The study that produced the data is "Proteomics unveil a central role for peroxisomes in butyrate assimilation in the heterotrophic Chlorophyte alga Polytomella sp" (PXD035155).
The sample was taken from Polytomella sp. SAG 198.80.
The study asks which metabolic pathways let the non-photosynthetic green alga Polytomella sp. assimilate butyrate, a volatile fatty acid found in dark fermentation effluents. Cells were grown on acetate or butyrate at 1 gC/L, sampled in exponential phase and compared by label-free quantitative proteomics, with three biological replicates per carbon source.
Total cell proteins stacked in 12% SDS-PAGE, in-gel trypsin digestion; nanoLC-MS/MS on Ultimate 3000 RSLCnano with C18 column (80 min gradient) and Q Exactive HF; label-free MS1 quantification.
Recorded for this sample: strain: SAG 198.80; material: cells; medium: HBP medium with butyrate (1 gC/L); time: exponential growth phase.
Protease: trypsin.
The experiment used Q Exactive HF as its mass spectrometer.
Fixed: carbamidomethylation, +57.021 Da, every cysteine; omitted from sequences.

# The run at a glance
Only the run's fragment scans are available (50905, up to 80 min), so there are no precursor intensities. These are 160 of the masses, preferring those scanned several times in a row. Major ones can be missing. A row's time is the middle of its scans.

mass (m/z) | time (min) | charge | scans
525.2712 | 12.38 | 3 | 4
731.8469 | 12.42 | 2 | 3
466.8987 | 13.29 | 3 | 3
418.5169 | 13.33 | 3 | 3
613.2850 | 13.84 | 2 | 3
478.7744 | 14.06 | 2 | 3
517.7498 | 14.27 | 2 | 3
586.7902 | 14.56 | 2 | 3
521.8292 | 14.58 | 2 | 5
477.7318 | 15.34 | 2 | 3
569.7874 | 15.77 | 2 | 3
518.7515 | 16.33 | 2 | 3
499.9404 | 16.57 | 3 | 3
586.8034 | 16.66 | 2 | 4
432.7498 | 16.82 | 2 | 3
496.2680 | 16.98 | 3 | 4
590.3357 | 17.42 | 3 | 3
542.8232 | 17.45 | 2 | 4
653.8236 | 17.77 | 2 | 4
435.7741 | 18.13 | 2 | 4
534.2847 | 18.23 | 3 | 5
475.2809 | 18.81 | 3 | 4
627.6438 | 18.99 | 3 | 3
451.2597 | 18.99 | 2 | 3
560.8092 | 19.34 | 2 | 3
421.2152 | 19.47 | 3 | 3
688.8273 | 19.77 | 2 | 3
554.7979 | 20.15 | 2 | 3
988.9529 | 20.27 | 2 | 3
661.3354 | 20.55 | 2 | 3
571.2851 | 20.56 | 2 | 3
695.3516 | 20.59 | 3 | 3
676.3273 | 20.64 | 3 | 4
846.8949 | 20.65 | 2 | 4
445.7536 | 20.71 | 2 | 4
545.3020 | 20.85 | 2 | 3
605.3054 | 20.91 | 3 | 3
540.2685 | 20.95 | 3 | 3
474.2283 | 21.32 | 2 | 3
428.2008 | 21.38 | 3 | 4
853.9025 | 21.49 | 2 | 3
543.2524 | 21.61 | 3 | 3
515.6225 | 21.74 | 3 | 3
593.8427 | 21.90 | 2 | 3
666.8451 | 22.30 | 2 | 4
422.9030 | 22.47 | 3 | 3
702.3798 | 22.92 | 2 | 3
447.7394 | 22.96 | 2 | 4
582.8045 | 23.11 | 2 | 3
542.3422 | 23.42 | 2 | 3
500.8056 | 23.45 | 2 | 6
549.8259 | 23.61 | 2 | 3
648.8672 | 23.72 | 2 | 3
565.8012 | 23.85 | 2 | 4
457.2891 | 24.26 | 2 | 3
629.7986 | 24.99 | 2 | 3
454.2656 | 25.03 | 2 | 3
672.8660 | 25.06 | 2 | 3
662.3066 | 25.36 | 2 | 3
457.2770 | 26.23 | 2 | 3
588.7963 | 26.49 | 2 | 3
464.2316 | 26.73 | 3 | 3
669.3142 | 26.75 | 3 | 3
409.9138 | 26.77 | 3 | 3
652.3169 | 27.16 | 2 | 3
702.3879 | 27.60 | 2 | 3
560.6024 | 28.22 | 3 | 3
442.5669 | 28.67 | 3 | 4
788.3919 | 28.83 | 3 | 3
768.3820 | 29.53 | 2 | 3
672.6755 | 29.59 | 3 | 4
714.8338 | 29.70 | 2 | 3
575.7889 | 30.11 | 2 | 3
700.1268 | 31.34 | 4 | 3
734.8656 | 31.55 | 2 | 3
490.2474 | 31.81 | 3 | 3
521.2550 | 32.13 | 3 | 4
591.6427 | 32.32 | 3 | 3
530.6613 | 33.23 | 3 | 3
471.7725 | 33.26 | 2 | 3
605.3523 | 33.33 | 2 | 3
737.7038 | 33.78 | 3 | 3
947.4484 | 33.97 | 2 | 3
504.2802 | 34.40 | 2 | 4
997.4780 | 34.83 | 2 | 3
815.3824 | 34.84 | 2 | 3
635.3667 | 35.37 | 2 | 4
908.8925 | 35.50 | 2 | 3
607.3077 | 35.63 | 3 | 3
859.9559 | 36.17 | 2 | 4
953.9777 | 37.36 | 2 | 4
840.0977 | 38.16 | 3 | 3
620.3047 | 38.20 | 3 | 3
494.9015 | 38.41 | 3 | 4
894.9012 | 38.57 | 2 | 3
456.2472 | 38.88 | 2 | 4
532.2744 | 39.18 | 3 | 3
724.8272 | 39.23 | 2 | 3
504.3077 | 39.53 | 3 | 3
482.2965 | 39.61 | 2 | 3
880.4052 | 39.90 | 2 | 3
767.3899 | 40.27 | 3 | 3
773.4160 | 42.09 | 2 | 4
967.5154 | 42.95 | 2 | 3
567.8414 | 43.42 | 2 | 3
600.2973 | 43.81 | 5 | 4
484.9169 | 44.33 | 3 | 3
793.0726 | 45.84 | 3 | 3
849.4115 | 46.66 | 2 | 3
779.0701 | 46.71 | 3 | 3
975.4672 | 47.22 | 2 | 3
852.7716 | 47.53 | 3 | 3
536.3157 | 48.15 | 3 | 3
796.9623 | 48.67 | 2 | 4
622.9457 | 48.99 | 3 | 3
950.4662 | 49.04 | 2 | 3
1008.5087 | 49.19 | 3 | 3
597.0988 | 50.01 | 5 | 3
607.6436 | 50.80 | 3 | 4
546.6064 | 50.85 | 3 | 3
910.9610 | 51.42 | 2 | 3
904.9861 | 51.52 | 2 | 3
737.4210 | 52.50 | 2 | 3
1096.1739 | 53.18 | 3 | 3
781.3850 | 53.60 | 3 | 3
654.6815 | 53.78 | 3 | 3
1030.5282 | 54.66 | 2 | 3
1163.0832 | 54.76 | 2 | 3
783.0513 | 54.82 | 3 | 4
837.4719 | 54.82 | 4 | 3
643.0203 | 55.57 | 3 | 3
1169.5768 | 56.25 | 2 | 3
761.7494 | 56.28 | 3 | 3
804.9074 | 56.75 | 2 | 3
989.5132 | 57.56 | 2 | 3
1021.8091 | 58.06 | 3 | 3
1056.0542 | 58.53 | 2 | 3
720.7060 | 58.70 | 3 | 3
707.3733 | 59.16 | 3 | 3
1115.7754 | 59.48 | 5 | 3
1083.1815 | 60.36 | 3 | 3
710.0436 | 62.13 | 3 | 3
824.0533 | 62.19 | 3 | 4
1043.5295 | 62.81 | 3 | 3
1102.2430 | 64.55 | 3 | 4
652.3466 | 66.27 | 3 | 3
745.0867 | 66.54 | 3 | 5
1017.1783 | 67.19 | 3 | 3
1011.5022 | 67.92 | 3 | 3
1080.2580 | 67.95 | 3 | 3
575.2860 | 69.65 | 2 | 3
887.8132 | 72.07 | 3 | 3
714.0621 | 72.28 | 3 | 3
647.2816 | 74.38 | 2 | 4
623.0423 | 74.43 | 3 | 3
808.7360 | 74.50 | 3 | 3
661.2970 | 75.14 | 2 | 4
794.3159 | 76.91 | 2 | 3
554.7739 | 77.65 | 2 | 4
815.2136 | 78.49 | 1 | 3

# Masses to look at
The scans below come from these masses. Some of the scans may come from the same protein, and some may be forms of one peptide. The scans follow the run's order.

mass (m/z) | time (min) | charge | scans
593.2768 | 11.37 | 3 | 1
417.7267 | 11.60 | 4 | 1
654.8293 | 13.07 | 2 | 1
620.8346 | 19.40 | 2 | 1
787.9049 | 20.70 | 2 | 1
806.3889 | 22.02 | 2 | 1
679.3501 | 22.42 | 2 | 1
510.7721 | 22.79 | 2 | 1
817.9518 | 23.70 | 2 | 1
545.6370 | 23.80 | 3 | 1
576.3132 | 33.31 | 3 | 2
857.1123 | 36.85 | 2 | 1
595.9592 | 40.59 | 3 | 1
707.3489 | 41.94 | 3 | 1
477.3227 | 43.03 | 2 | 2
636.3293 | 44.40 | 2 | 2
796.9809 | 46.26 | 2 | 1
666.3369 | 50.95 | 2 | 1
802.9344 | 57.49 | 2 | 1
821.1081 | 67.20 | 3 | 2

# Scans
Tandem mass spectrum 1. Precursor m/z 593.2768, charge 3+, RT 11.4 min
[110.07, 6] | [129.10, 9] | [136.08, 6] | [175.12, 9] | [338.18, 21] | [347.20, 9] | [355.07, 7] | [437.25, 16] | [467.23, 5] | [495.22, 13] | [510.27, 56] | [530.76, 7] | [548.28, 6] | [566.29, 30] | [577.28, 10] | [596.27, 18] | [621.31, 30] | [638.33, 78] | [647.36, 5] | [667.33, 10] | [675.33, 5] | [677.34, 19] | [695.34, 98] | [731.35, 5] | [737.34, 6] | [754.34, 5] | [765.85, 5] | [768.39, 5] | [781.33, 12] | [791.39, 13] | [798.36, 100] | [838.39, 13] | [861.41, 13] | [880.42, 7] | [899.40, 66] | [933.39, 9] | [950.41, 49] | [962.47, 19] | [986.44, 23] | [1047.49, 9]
Sequence: VTHVEEPSTCQYTAR (99%)
What each peak is: [(175.12, "y1+"), (347.20, "y3+"), (510.27, "y4+"), (638.33, "y5+"), (798.36, "y6+"), (899.40, "y7+"), (986.44, "y8+"), (338.18, "b3+"), (437.25, "b4+"), (566.29, "b5+"), (695.34, "b6+"), (621.31, "y5-NH3+"), (781.33, "y6-NH3+"), (548.28, "b5-H2O+"), (861.41, "b8-H2O+"), (962.47, "b9-H2O+"), (467.23, "internal THVE"), (495.22, "internal HVEE"), (110.07, "imm H"), (136.08, "imm Y")]

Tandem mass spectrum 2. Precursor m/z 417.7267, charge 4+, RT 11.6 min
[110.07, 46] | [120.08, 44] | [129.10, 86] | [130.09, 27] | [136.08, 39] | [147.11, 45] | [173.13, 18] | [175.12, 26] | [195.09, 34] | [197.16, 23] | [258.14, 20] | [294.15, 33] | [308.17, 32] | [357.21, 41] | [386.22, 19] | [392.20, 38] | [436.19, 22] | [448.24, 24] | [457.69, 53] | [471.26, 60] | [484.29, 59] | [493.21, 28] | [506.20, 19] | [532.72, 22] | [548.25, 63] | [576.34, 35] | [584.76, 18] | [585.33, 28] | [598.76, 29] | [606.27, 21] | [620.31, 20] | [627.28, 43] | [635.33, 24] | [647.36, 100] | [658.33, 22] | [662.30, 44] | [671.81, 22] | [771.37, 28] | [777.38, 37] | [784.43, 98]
Sequence: LGHVYSVQHASLTQK (90%)
What each peak is: [(147.11, "y1+"), (576.34, "y5+"), (784.43, "y7+"), (308.17, "b3+"), (129.10, "y1-H2O+"), (130.09, "y1-NH3+"), (258.14, "y2-NH3+"), (448.24, "y8-NH3++"), (294.15, "internal GHV"), (110.07, "imm H"), (136.08, "imm Y")]

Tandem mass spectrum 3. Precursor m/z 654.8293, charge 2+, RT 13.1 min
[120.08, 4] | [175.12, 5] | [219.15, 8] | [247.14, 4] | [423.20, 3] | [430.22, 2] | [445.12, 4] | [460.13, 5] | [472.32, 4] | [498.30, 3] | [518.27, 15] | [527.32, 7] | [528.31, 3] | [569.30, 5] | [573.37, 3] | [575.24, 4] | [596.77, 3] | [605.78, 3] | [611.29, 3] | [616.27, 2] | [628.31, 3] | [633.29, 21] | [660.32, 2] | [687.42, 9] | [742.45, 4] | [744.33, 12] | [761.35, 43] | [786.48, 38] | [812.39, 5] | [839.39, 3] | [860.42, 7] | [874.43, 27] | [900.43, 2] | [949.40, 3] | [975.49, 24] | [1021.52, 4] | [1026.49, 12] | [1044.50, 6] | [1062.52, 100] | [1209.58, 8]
Sequence: VFSTIQDQQSR (99%)
What each peak is: [(175.12, "y1+"), (518.27, "y4+"), (633.29, "y5+"), (761.35, "y6+"), (874.43, "y7+"), (975.49, "y8+"), (1062.52, "y9+"), (1209.58, "y10+"), (247.14, "b2+"), (616.27, "y5-NH3+"), (744.33, "y6-NH3+"), (1044.50, "y9-H2O+"), (219.15, "a2+"), (120.08, "imm F")]

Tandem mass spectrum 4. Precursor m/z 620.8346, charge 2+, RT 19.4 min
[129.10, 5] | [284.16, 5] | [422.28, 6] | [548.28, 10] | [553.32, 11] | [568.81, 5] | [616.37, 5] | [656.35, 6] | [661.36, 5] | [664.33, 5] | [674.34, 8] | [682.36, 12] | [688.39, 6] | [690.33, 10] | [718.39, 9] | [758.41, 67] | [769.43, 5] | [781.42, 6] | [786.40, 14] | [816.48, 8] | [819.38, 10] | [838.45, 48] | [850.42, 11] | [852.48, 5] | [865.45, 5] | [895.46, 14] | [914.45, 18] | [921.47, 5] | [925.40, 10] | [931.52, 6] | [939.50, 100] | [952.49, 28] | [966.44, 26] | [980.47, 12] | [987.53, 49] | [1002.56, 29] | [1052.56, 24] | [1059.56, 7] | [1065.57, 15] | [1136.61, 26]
Sequence: STITGVEMFKK (99%)
What each peak is: [(422.28, "y3+"), (553.32, "y4+"), (682.36, "y5+"), (781.42, "y6+"), (838.45, "y7+"), (939.50, "y8+"), (966.44, "b9+"), (129.10, "y1-H2O+"), (921.47, "y8-H2O+"), (1136.61, "y10-NH3+"), (568.81, "y10-NH3++"), (284.16, "b3-H2O+")]

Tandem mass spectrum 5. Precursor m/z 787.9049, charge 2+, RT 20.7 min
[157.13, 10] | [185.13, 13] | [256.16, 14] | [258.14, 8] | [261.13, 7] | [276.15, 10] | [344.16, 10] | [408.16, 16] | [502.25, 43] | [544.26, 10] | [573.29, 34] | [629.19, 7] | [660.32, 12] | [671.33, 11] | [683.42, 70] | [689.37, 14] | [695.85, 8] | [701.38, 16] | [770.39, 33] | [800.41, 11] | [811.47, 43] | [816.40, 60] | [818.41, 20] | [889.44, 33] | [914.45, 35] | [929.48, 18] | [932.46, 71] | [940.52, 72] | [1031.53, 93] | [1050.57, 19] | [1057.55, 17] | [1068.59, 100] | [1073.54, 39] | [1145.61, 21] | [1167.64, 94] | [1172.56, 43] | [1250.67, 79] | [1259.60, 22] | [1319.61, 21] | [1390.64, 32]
Sequence: AIAFDQIDKAPEEK (99%)
What each peak is: [(276.15, "y2+"), (502.25, "y4+"), (573.29, "y5+"), (701.38, "y6+"), (816.40, "y7+"), (929.48, "y8+"), (1057.55, "y9+"), (1172.56, "y10+"), (660.32, "y11++"), (695.85, "y12++"), (185.13, "b2+"), (256.16, "b3+"), (1073.54, "b10+"), (258.14, "y2-H2O+"), (157.13, "a2+")]

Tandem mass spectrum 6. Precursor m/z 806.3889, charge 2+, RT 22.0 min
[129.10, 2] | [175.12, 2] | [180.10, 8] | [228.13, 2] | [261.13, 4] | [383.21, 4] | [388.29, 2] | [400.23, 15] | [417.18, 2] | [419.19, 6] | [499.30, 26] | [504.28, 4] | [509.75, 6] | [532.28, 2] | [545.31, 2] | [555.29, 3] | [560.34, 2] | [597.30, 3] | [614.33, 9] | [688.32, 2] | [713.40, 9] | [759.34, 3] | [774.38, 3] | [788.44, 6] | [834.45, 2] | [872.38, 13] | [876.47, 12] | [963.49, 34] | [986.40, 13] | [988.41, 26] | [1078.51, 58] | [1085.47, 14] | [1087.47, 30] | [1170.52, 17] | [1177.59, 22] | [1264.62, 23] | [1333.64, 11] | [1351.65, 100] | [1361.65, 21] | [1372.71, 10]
Sequence: LM[Oxidation]SSVDSYVDVPQR (99%)
What each peak is: [(175.12, "y1+"), (400.23, "y3+"), (499.30, "y4+"), (614.33, "y5+"), (713.40, "y6+"), (876.47, "y7+"), (963.49, "y8+"), (1078.51, "y9+"), (1177.59, "y10+"), (1264.62, "y11+"), (1351.65, "y12+"), (261.13, "b2+"), (383.21, "y3-NH3+"), (597.30, "y5-NH3+"), (1333.64, "y12-H2O+"), (417.18, "b4-H2O+")]

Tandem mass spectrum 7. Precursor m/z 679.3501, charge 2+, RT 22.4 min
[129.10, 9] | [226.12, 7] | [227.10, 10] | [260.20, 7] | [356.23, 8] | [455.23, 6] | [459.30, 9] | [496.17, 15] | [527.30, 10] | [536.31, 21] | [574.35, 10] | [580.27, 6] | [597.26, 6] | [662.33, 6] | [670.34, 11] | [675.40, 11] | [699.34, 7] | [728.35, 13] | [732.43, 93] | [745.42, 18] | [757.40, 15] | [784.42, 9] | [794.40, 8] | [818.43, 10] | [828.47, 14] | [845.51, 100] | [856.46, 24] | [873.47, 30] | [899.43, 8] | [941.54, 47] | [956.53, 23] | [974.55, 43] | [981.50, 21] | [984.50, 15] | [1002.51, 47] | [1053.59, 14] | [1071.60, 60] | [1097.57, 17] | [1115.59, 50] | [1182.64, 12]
Sequence: GDNPELGTNSILK (99%)
What each peak is: [(260.20, "y2+"), (675.40, "y6+"), (732.43, "y7+"), (845.51, "y8+"), (974.55, "y9+"), (1071.60, "y10+"), (536.31, "y10++"), (129.10, "y1-H2O+"), (956.53, "y9-H2O+"), (1053.59, "y10-H2O+"), (527.30, "y10-H2O++"), (496.17, "b5-NH3+"), (670.34, "precursor-H2O++"), (227.10, "internal PE")]

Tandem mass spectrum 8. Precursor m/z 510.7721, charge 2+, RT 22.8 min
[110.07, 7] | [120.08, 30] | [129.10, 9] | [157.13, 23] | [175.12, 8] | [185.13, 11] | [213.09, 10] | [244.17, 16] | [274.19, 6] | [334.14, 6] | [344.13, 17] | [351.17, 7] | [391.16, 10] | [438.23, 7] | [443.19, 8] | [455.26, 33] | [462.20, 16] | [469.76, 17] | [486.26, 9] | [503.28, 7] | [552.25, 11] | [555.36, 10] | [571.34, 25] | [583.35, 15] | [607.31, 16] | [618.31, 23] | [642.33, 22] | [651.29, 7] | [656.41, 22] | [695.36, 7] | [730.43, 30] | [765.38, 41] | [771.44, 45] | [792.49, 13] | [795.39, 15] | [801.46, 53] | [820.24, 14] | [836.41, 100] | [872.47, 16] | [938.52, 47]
Relative to scan 5, this peptide measures about 554.27 Da lighter. Shared peaks include scan 5's b2+. Shifted by that mass: scan 5's y9+ to 503.28 (y4+ here), y10+ to 618.31 (y5+ here).
Sequence: AIAFDQIDK (99%)
What each peak is: [(503.28, "y4+"), (618.31, "y5+"), (765.38, "y6+"), (836.41, "y7+"), (185.13, "b2+"), (129.10, "y1-H2O+"), (486.26, "y4-NH3+"), (157.13, "a2+"), (334.14, "internal AFD"), (391.16, "internal FDQ"), (462.20, "internal AFDQ"), (120.08, "imm F")]
Another precursor seems to contribute: FPDMVHAFKPNPK, charge 3, m/z 509.93; its peaks: y2+ 244.17, y4+ 455.26, y5+ 583.35, y6+ 730.43, y7+ 801.46, y8+ 938.52

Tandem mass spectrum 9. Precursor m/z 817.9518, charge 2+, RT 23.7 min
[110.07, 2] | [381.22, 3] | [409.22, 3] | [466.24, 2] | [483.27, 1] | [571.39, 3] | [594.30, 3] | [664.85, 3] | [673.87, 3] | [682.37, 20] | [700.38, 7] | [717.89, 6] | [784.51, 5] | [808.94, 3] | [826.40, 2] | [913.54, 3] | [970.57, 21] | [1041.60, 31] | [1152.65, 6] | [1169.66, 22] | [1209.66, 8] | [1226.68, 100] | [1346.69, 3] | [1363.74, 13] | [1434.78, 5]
Sequence: SLAHGQAGENVGLLIR (99%)
What each peak is: [(571.39, "y5+"), (784.51, "y7+"), (913.54, "y8+"), (970.57, "y9+"), (1041.60, "y10+"), (1169.66, "y11+"), (1226.68, "y12+"), (1363.74, "y13+"), (682.37, "y13++"), (1434.78, "y14+"), (717.89, "y14++"), (409.22, "b4+"), (466.24, "b5+"), (594.30, "b6+"), (1209.66, "y12-NH3+"), (673.87, "y13-NH3++"), (381.22, "a4+"), (808.94, "precursor-H2O++"), (110.07, "imm H")]

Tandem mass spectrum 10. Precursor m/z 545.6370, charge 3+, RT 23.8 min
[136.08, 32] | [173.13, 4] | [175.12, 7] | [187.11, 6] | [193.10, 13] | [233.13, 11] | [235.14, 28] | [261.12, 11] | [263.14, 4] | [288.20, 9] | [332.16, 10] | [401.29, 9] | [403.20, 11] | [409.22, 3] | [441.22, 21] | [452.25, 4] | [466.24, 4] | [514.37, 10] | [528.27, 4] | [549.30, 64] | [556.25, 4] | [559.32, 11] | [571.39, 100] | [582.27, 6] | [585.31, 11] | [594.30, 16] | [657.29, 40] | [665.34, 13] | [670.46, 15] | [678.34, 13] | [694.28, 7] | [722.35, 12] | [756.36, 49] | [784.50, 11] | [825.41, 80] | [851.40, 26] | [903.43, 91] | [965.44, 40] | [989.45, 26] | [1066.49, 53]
The same neutral mass as scan 9, at another charge and at about the same time. The peaks in common include scan 9's b4+, b5+, b6+, y5+ and y7+.
Sequence: SLAHGQAGENVGLLIR (99%)
What each peak is: [(175.12, "y1+"), (288.20, "y2+"), (401.29, "y3+"), (514.37, "y4+"), (571.39, "y5+"), (670.46, "y6+"), (784.50, "y7+"), (409.22, "b4+"), (466.24, "b5+"), (594.30, "b6+"), (665.34, "b7+"), (722.35, "b8+"), (851.40, "b9+"), (965.44, "b10+"), (173.13, "a2+")]
Another precursor seems to contribute: GYYSPYFVTDHER, charge 3, m/z 545.25; its peaks: y3+ 441.22, y4+ 556.25, y5+ 657.29, y6+ 756.36, y7+ 903.43, y8+ 1066.49

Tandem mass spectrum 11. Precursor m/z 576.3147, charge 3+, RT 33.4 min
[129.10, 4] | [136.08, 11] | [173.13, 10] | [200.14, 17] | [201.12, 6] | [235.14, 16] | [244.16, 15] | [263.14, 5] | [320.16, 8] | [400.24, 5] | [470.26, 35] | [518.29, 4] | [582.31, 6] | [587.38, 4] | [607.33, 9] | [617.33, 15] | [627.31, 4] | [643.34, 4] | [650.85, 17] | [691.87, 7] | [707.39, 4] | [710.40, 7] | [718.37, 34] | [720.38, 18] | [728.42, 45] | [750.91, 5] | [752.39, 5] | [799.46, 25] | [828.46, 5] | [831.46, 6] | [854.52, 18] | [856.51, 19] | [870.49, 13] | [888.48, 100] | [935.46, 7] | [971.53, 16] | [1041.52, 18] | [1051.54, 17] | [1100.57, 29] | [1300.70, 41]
Sequence: TVAEINRAADLANGRR (30%); ATVELQ[Deamidated]LPVAMEVGLR (15%)
More than one sequence is compatible with the scan.
What each peak is, assuming the first: [(607.33, "y11++"), (201.12, "b2+"), (1041.52, "b10+"), (173.13, "a2+"), (244.16, "a3+")]

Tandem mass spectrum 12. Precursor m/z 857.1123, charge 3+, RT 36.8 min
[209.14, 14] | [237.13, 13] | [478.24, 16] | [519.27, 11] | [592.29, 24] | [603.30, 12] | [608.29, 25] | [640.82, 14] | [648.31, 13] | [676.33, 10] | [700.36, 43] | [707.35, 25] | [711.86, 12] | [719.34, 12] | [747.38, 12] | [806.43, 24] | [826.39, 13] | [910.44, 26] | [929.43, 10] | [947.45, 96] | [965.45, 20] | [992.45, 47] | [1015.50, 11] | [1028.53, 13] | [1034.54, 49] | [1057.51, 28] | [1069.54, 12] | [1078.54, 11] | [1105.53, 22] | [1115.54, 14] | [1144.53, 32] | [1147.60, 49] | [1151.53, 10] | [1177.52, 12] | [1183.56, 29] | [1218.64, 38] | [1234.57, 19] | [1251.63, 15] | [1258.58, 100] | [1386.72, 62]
Sequence: HVPQGHVAEIDPAALDLVVSSSEAK (90%)
What each peak is: [(608.29, "y6+"), (707.35, "y7+"), (806.43, "y8+"), (1034.54, "y10+"), (1147.60, "y11+"), (1218.64, "y12+"), (237.13, "b2+"), (519.27, "b5+"), (478.24, "b9++"), (1183.56, "b11+"), (592.29, "b11++"), (640.82, "b12++"), (676.33, "b13++"), (711.86, "b14++"), (209.14, "a2+")]
Another precursor seems to contribute: DLPQNSFYVCEAIR, charge 2, m/z 856.40; its peaks: y5+ 648.31, y6+ 747.38, y7+ 910.44, y8+ 1057.51, y10+ 1258.58

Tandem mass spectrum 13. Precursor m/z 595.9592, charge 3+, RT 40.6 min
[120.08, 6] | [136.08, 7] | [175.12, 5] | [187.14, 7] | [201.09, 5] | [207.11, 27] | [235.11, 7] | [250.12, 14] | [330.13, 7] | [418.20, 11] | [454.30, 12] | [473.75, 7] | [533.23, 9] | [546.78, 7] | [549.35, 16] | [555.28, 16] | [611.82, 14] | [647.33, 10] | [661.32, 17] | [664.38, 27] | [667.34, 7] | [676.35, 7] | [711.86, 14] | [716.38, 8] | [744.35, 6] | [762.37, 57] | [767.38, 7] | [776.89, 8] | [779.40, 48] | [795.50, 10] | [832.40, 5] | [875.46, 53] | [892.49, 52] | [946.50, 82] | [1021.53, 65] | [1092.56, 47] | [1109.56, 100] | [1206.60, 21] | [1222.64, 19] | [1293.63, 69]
Sequence: SFEAEIYALTKDEGGR (99%)
What each peak is: [(175.12, "y1+"), (418.20, "y4+"), (533.23, "y5+"), (661.32, "y6+"), (762.37, "y7+"), (875.46, "y8+"), (946.50, "y9+"), (473.75, "y9++"), (1109.56, "y10+"), (555.28, "y10++"), (1222.64, "y11+"), (611.82, "y11++"), (676.35, "y12++"), (711.86, "y13++"), (235.11, "b2+"), (667.34, "y12-H2O++"), (767.38, "y14-H2O++"), (207.11, "a2+"), (201.09, "internal EA"), (330.13, "internal EAE"), (120.08, "imm F"), (136.08, "imm Y")]

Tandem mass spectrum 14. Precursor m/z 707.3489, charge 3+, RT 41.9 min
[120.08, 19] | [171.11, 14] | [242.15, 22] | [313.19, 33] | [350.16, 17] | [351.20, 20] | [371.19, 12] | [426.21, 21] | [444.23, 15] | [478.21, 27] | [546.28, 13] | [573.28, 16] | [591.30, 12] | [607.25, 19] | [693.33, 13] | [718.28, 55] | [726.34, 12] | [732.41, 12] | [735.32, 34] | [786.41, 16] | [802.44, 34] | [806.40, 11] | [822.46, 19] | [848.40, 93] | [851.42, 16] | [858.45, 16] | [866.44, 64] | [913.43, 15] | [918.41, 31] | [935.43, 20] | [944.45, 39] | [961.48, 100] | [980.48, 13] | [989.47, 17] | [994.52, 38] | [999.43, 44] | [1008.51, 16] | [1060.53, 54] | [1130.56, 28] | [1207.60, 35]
Sequence: not identified

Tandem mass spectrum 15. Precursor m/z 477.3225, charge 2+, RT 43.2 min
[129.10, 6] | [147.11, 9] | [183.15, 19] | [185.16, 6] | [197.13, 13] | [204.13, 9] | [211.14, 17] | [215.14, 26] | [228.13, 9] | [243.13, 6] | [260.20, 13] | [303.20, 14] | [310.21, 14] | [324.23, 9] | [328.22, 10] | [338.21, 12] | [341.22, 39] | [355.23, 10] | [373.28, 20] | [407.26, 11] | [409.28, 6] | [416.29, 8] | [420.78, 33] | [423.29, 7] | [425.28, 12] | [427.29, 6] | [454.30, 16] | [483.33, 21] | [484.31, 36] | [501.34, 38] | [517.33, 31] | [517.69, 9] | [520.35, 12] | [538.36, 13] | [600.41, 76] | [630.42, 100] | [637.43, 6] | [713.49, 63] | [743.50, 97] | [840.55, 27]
Sequence: LPLLTLVGK (99%)
What each peak is: [(147.11, "y1+"), (204.13, "y2+"), (303.20, "y3+"), (416.29, "y4+"), (517.33, "y5+"), (630.42, "y6+"), (743.50, "y7+"), (840.55, "y8+"), (420.78, "y8++"), (211.14, "b2+"), (324.23, "b3+"), (538.36, "b5+"), (129.10, "y1-H2O+"), (520.35, "b5-H2O+"), (183.15, "a2+"), (197.13, "internal LT-H2O"), (215.14, "internal LT"), (310.21, "internal LLT-H2O"), (328.22, "internal LLT"), (425.28, "internal PLLT"), (427.29, "internal LTLV"), (637.43, "internal PLLTLV")]

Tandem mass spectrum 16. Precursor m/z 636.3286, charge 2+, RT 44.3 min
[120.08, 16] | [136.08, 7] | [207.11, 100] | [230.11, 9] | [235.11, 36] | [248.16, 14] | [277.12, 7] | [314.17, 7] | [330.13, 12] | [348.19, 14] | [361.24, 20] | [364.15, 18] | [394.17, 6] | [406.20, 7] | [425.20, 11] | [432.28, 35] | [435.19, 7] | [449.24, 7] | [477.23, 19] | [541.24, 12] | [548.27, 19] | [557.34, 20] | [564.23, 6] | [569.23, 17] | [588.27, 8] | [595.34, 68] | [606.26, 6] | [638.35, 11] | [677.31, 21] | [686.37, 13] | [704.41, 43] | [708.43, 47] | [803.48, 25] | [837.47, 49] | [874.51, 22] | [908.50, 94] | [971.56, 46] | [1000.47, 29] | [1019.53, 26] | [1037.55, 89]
Against scan 13, this peptide measures about 514.21 Da lighter. Recurring here: that scan's b2+. Shifted by that mass: scan 13's y7+ to 248.16 (y2+ here), y8+ to 361.24 (y3+ here), y9+ to 432.28 (y4+ here), y10+ to 595.34 (y5+ here), y11+ to 708.43 (y6+ here).
Sequence: SFEAEIYALTK (99%)
What each peak is: [(248.16, "y2+"), (361.24, "y3+"), (432.28, "y4+"), (595.34, "y5+"), (708.43, "y6+"), (837.47, "y7+"), (908.50, "y8+"), (1037.55, "y9+"), (235.11, "b2+"), (364.15, "b3+"), (435.19, "b4+"), (564.23, "b5+"), (677.31, "b6+"), (1019.53, "y9-H2O+"), (207.11, "a2+"), (277.12, "internal FE"), (314.17, "internal AEI"), (330.13, "internal EAE"), (348.19, "internal IYA"), (406.20, "internal EIY"), (449.24, "internal YALT"), (477.23, "internal AEIY"), (120.08, "imm F"), (136.08, "imm Y")]

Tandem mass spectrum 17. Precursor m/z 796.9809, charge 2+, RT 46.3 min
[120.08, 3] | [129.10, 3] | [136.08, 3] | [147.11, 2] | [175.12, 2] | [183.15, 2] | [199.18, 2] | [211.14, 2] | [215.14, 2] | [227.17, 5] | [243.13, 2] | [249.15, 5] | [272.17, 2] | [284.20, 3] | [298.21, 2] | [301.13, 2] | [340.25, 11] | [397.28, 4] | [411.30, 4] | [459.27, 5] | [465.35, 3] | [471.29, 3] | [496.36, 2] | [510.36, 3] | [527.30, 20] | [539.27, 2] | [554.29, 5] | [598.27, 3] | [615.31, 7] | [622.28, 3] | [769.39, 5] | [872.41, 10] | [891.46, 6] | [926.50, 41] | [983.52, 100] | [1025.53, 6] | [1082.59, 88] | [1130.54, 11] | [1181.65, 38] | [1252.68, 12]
Sequence: LLLAVVGPQLEGNIR with an M+1 precursor (99%)
What each peak is: [(175.12, "y1+"), (459.27, "y4+"), (926.50, "y8+"), (983.52, "y9+"), (1082.59, "y10+"), (1181.65, "y11+"), (1252.68, "y12+"), (227.17, "b2+"), (411.30, "b4+"), (510.36, "b5+"), (199.18, "a2+"), (215.14, "internal LE-CO"), (243.13, "internal LE"), (284.20, "internal LAV"), (298.21, "internal LLA"), (397.28, "internal LLAV")]

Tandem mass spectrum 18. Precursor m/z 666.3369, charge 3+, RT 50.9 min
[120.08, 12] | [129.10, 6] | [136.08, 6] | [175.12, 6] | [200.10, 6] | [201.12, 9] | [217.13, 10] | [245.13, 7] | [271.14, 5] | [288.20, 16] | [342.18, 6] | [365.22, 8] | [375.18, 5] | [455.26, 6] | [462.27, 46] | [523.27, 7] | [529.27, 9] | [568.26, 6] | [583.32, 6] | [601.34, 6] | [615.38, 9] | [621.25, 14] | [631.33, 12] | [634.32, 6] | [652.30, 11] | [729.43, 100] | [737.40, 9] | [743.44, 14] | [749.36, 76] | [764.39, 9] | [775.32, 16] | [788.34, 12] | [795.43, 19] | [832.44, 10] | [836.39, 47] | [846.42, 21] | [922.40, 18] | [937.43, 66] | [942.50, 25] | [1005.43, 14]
Sequence: DDFKDPGFTPFPGIPAFK with an M+1 precursor (90%)
What each peak is: [(365.22, "y3+"), (462.27, "y4+"), (729.43, "y7+"), (621.25, "b5+"), (775.32, "b7+"), (922.40, "b8+"), (129.10, "y1-H2O+"), (631.33, "y12-NH3++"), (1005.43, "b9-H2O+"), (583.32, "internal PGIPAF"), (120.08, "imm F")]

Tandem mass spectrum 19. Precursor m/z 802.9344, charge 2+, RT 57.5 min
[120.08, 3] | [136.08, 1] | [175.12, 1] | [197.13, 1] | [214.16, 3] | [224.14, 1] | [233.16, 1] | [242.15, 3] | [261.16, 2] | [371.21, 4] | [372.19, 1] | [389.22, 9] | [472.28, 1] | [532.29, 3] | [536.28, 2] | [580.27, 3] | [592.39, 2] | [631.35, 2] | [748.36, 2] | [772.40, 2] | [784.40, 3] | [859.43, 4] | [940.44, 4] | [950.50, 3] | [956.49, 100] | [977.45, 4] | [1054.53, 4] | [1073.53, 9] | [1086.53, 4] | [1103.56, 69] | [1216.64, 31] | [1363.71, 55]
Sequence: QLFIFPSWNSPIR (99%)
What each peak is: [(175.12, "y1+"), (472.28, "y4+"), (772.40, "y6+"), (859.43, "y7+"), (956.49, "y8+"), (1103.56, "y9+"), (1216.64, "y10+"), (1363.71, "y11+"), (242.15, "b2+"), (389.22, "b3+"), (1086.53, "y9-NH3+"), (224.14, "b2-H2O+"), (371.21, "b3-H2O+"), (372.19, "b3-NH3+"), (214.16, "a2+"), (233.16, "internal LF-CO"), (261.16, "internal LF"), (120.08, "imm F")]

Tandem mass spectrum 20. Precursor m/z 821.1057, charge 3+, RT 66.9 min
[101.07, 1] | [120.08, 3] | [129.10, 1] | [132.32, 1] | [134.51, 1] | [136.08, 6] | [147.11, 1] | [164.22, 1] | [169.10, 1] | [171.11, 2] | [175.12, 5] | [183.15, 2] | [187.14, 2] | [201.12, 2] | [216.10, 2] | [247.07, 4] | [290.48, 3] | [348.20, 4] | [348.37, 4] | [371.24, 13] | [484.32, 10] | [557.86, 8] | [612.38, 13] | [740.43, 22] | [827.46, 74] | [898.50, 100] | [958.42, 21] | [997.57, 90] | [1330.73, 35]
Sequence: MDMGGAATVLALGYLVASQQLPVR (90%)
What each peak is: [(175.12, "y1+"), (371.24, "y3+"), (484.32, "y4+"), (612.38, "y5+"), (740.43, "y6+"), (827.46, "y7+"), (898.50, "y8+"), (997.57, "y9+"), (1330.73, "y12+"), (247.07, "b2+"), (171.11, "internal LG"), (201.12, "internal TV"), (216.10, "internal SQ"), (101.07, "imm Q"), (136.08, "imm Y")]

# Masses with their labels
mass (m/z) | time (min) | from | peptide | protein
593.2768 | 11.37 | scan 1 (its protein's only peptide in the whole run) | VTHVEEPSTCQYTAR | Glucosidase 2 subunit beta (A0A7S0UTQ5) (rests on one peptide)
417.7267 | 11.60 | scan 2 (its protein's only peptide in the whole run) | LGHVYSVQHASLTQK | Replication protein A subunit (A0A7S0YR29) (rests on one peptide)
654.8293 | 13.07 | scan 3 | VFSTIQDQQSR | WDR36/Utp21 N-terminal domain-containing protein (A0A7S0VDE9)
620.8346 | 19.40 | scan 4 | STITGVEMFKK | Elongation factor Tu (A0A7S0UPJ5)
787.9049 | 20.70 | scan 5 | AIAFDQIDKAPEEK | Elongation factor Tu (A0A7S0UPJ5)
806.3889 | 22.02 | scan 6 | LM[Oxidation]SSVDSYVDVPQR | Elongation factor Tu (A0A7S0UPJ5)
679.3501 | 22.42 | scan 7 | GDNPELGTNSILK | Elongation factor Tu (A0A7S0UPJ5)
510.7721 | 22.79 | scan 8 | AIAFDQIDK | Elongation factor Tu (A0A7S0UPJ5)
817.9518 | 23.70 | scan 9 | SLAHGQAGENVGLLIR | Elongation factor Tu (A0A7S0UPJ5)
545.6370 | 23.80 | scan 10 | SLAHGQAGENVGLLIR | Elongation factor Tu (A0A7S0UPJ5)
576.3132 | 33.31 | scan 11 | TVAEINRAADLANGRR (only a guess) | -
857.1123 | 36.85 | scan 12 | HVPQGHVAEIDPAALDLVVSSSEAK | Cytosol aminopeptidase domain-containing protein (A0A7S0V3D5)
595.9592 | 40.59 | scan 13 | SFEAEIYALTKDEGGR | Elongation factor Tu (A0A7S0UPJ5)
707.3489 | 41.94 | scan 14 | unknown | -
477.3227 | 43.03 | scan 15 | LPLLTLVGK | Cytosol aminopeptidase domain-containing protein (A0A7S0V3D5)
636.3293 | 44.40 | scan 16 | SFEAEIYALTK | Elongation factor Tu (A0A7S0UPJ5)
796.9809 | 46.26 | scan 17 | LLLAVVGPQLEGNIR with an M+1 precursor | WDR36/Utp21 N-terminal domain-containing protein (A0A7S0VDE9)
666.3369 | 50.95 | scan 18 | DDFKDPGFTPFPGIPAFK with an M+1 precursor | Cytosol aminopeptidase domain-containing protein (A0A7S0V3D5)
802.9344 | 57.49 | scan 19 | QLFIFPSWNSPIR | WDR36/Utp21 N-terminal domain-containing protein (A0A7S0VDE9)
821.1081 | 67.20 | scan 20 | MDMGGAATVLALGYLVASQQLPVR | Cytosol aminopeptidase domain-containing protein (A0A7S0V3D5)

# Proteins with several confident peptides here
- Scans 3, 17 and 19: 3 peptides of WDR36/Utp21 N-terminal domain-containing protein (PPAR00522_LOCUS16480, A0A7S0VDE9, Polytomella parva). These scans cover residues 48-62, 185-197 and 371-381 of its 552 residues.
- Scans 4, 5, 6, 7, 8, 9, 10, 13 and 16: 8 peptides of Elongation factor Tu (PPAR00522_LOCUS2079, A0A7S0UPJ5, Polytomella parva). These scans cover residues 75-88, 212-238, 287-313 and 337-352 of its 426 residues.
- Scans 12, 15, 18 and 20: 4 peptides of Cytosol aminopeptidase domain-containing protein (PPAR00522_LOCUS12525, A0A7S0V3D5, Polytomella parva). These scans cover residues 175-199, 201-218, 394-402 and 424-447 of its 520 residues.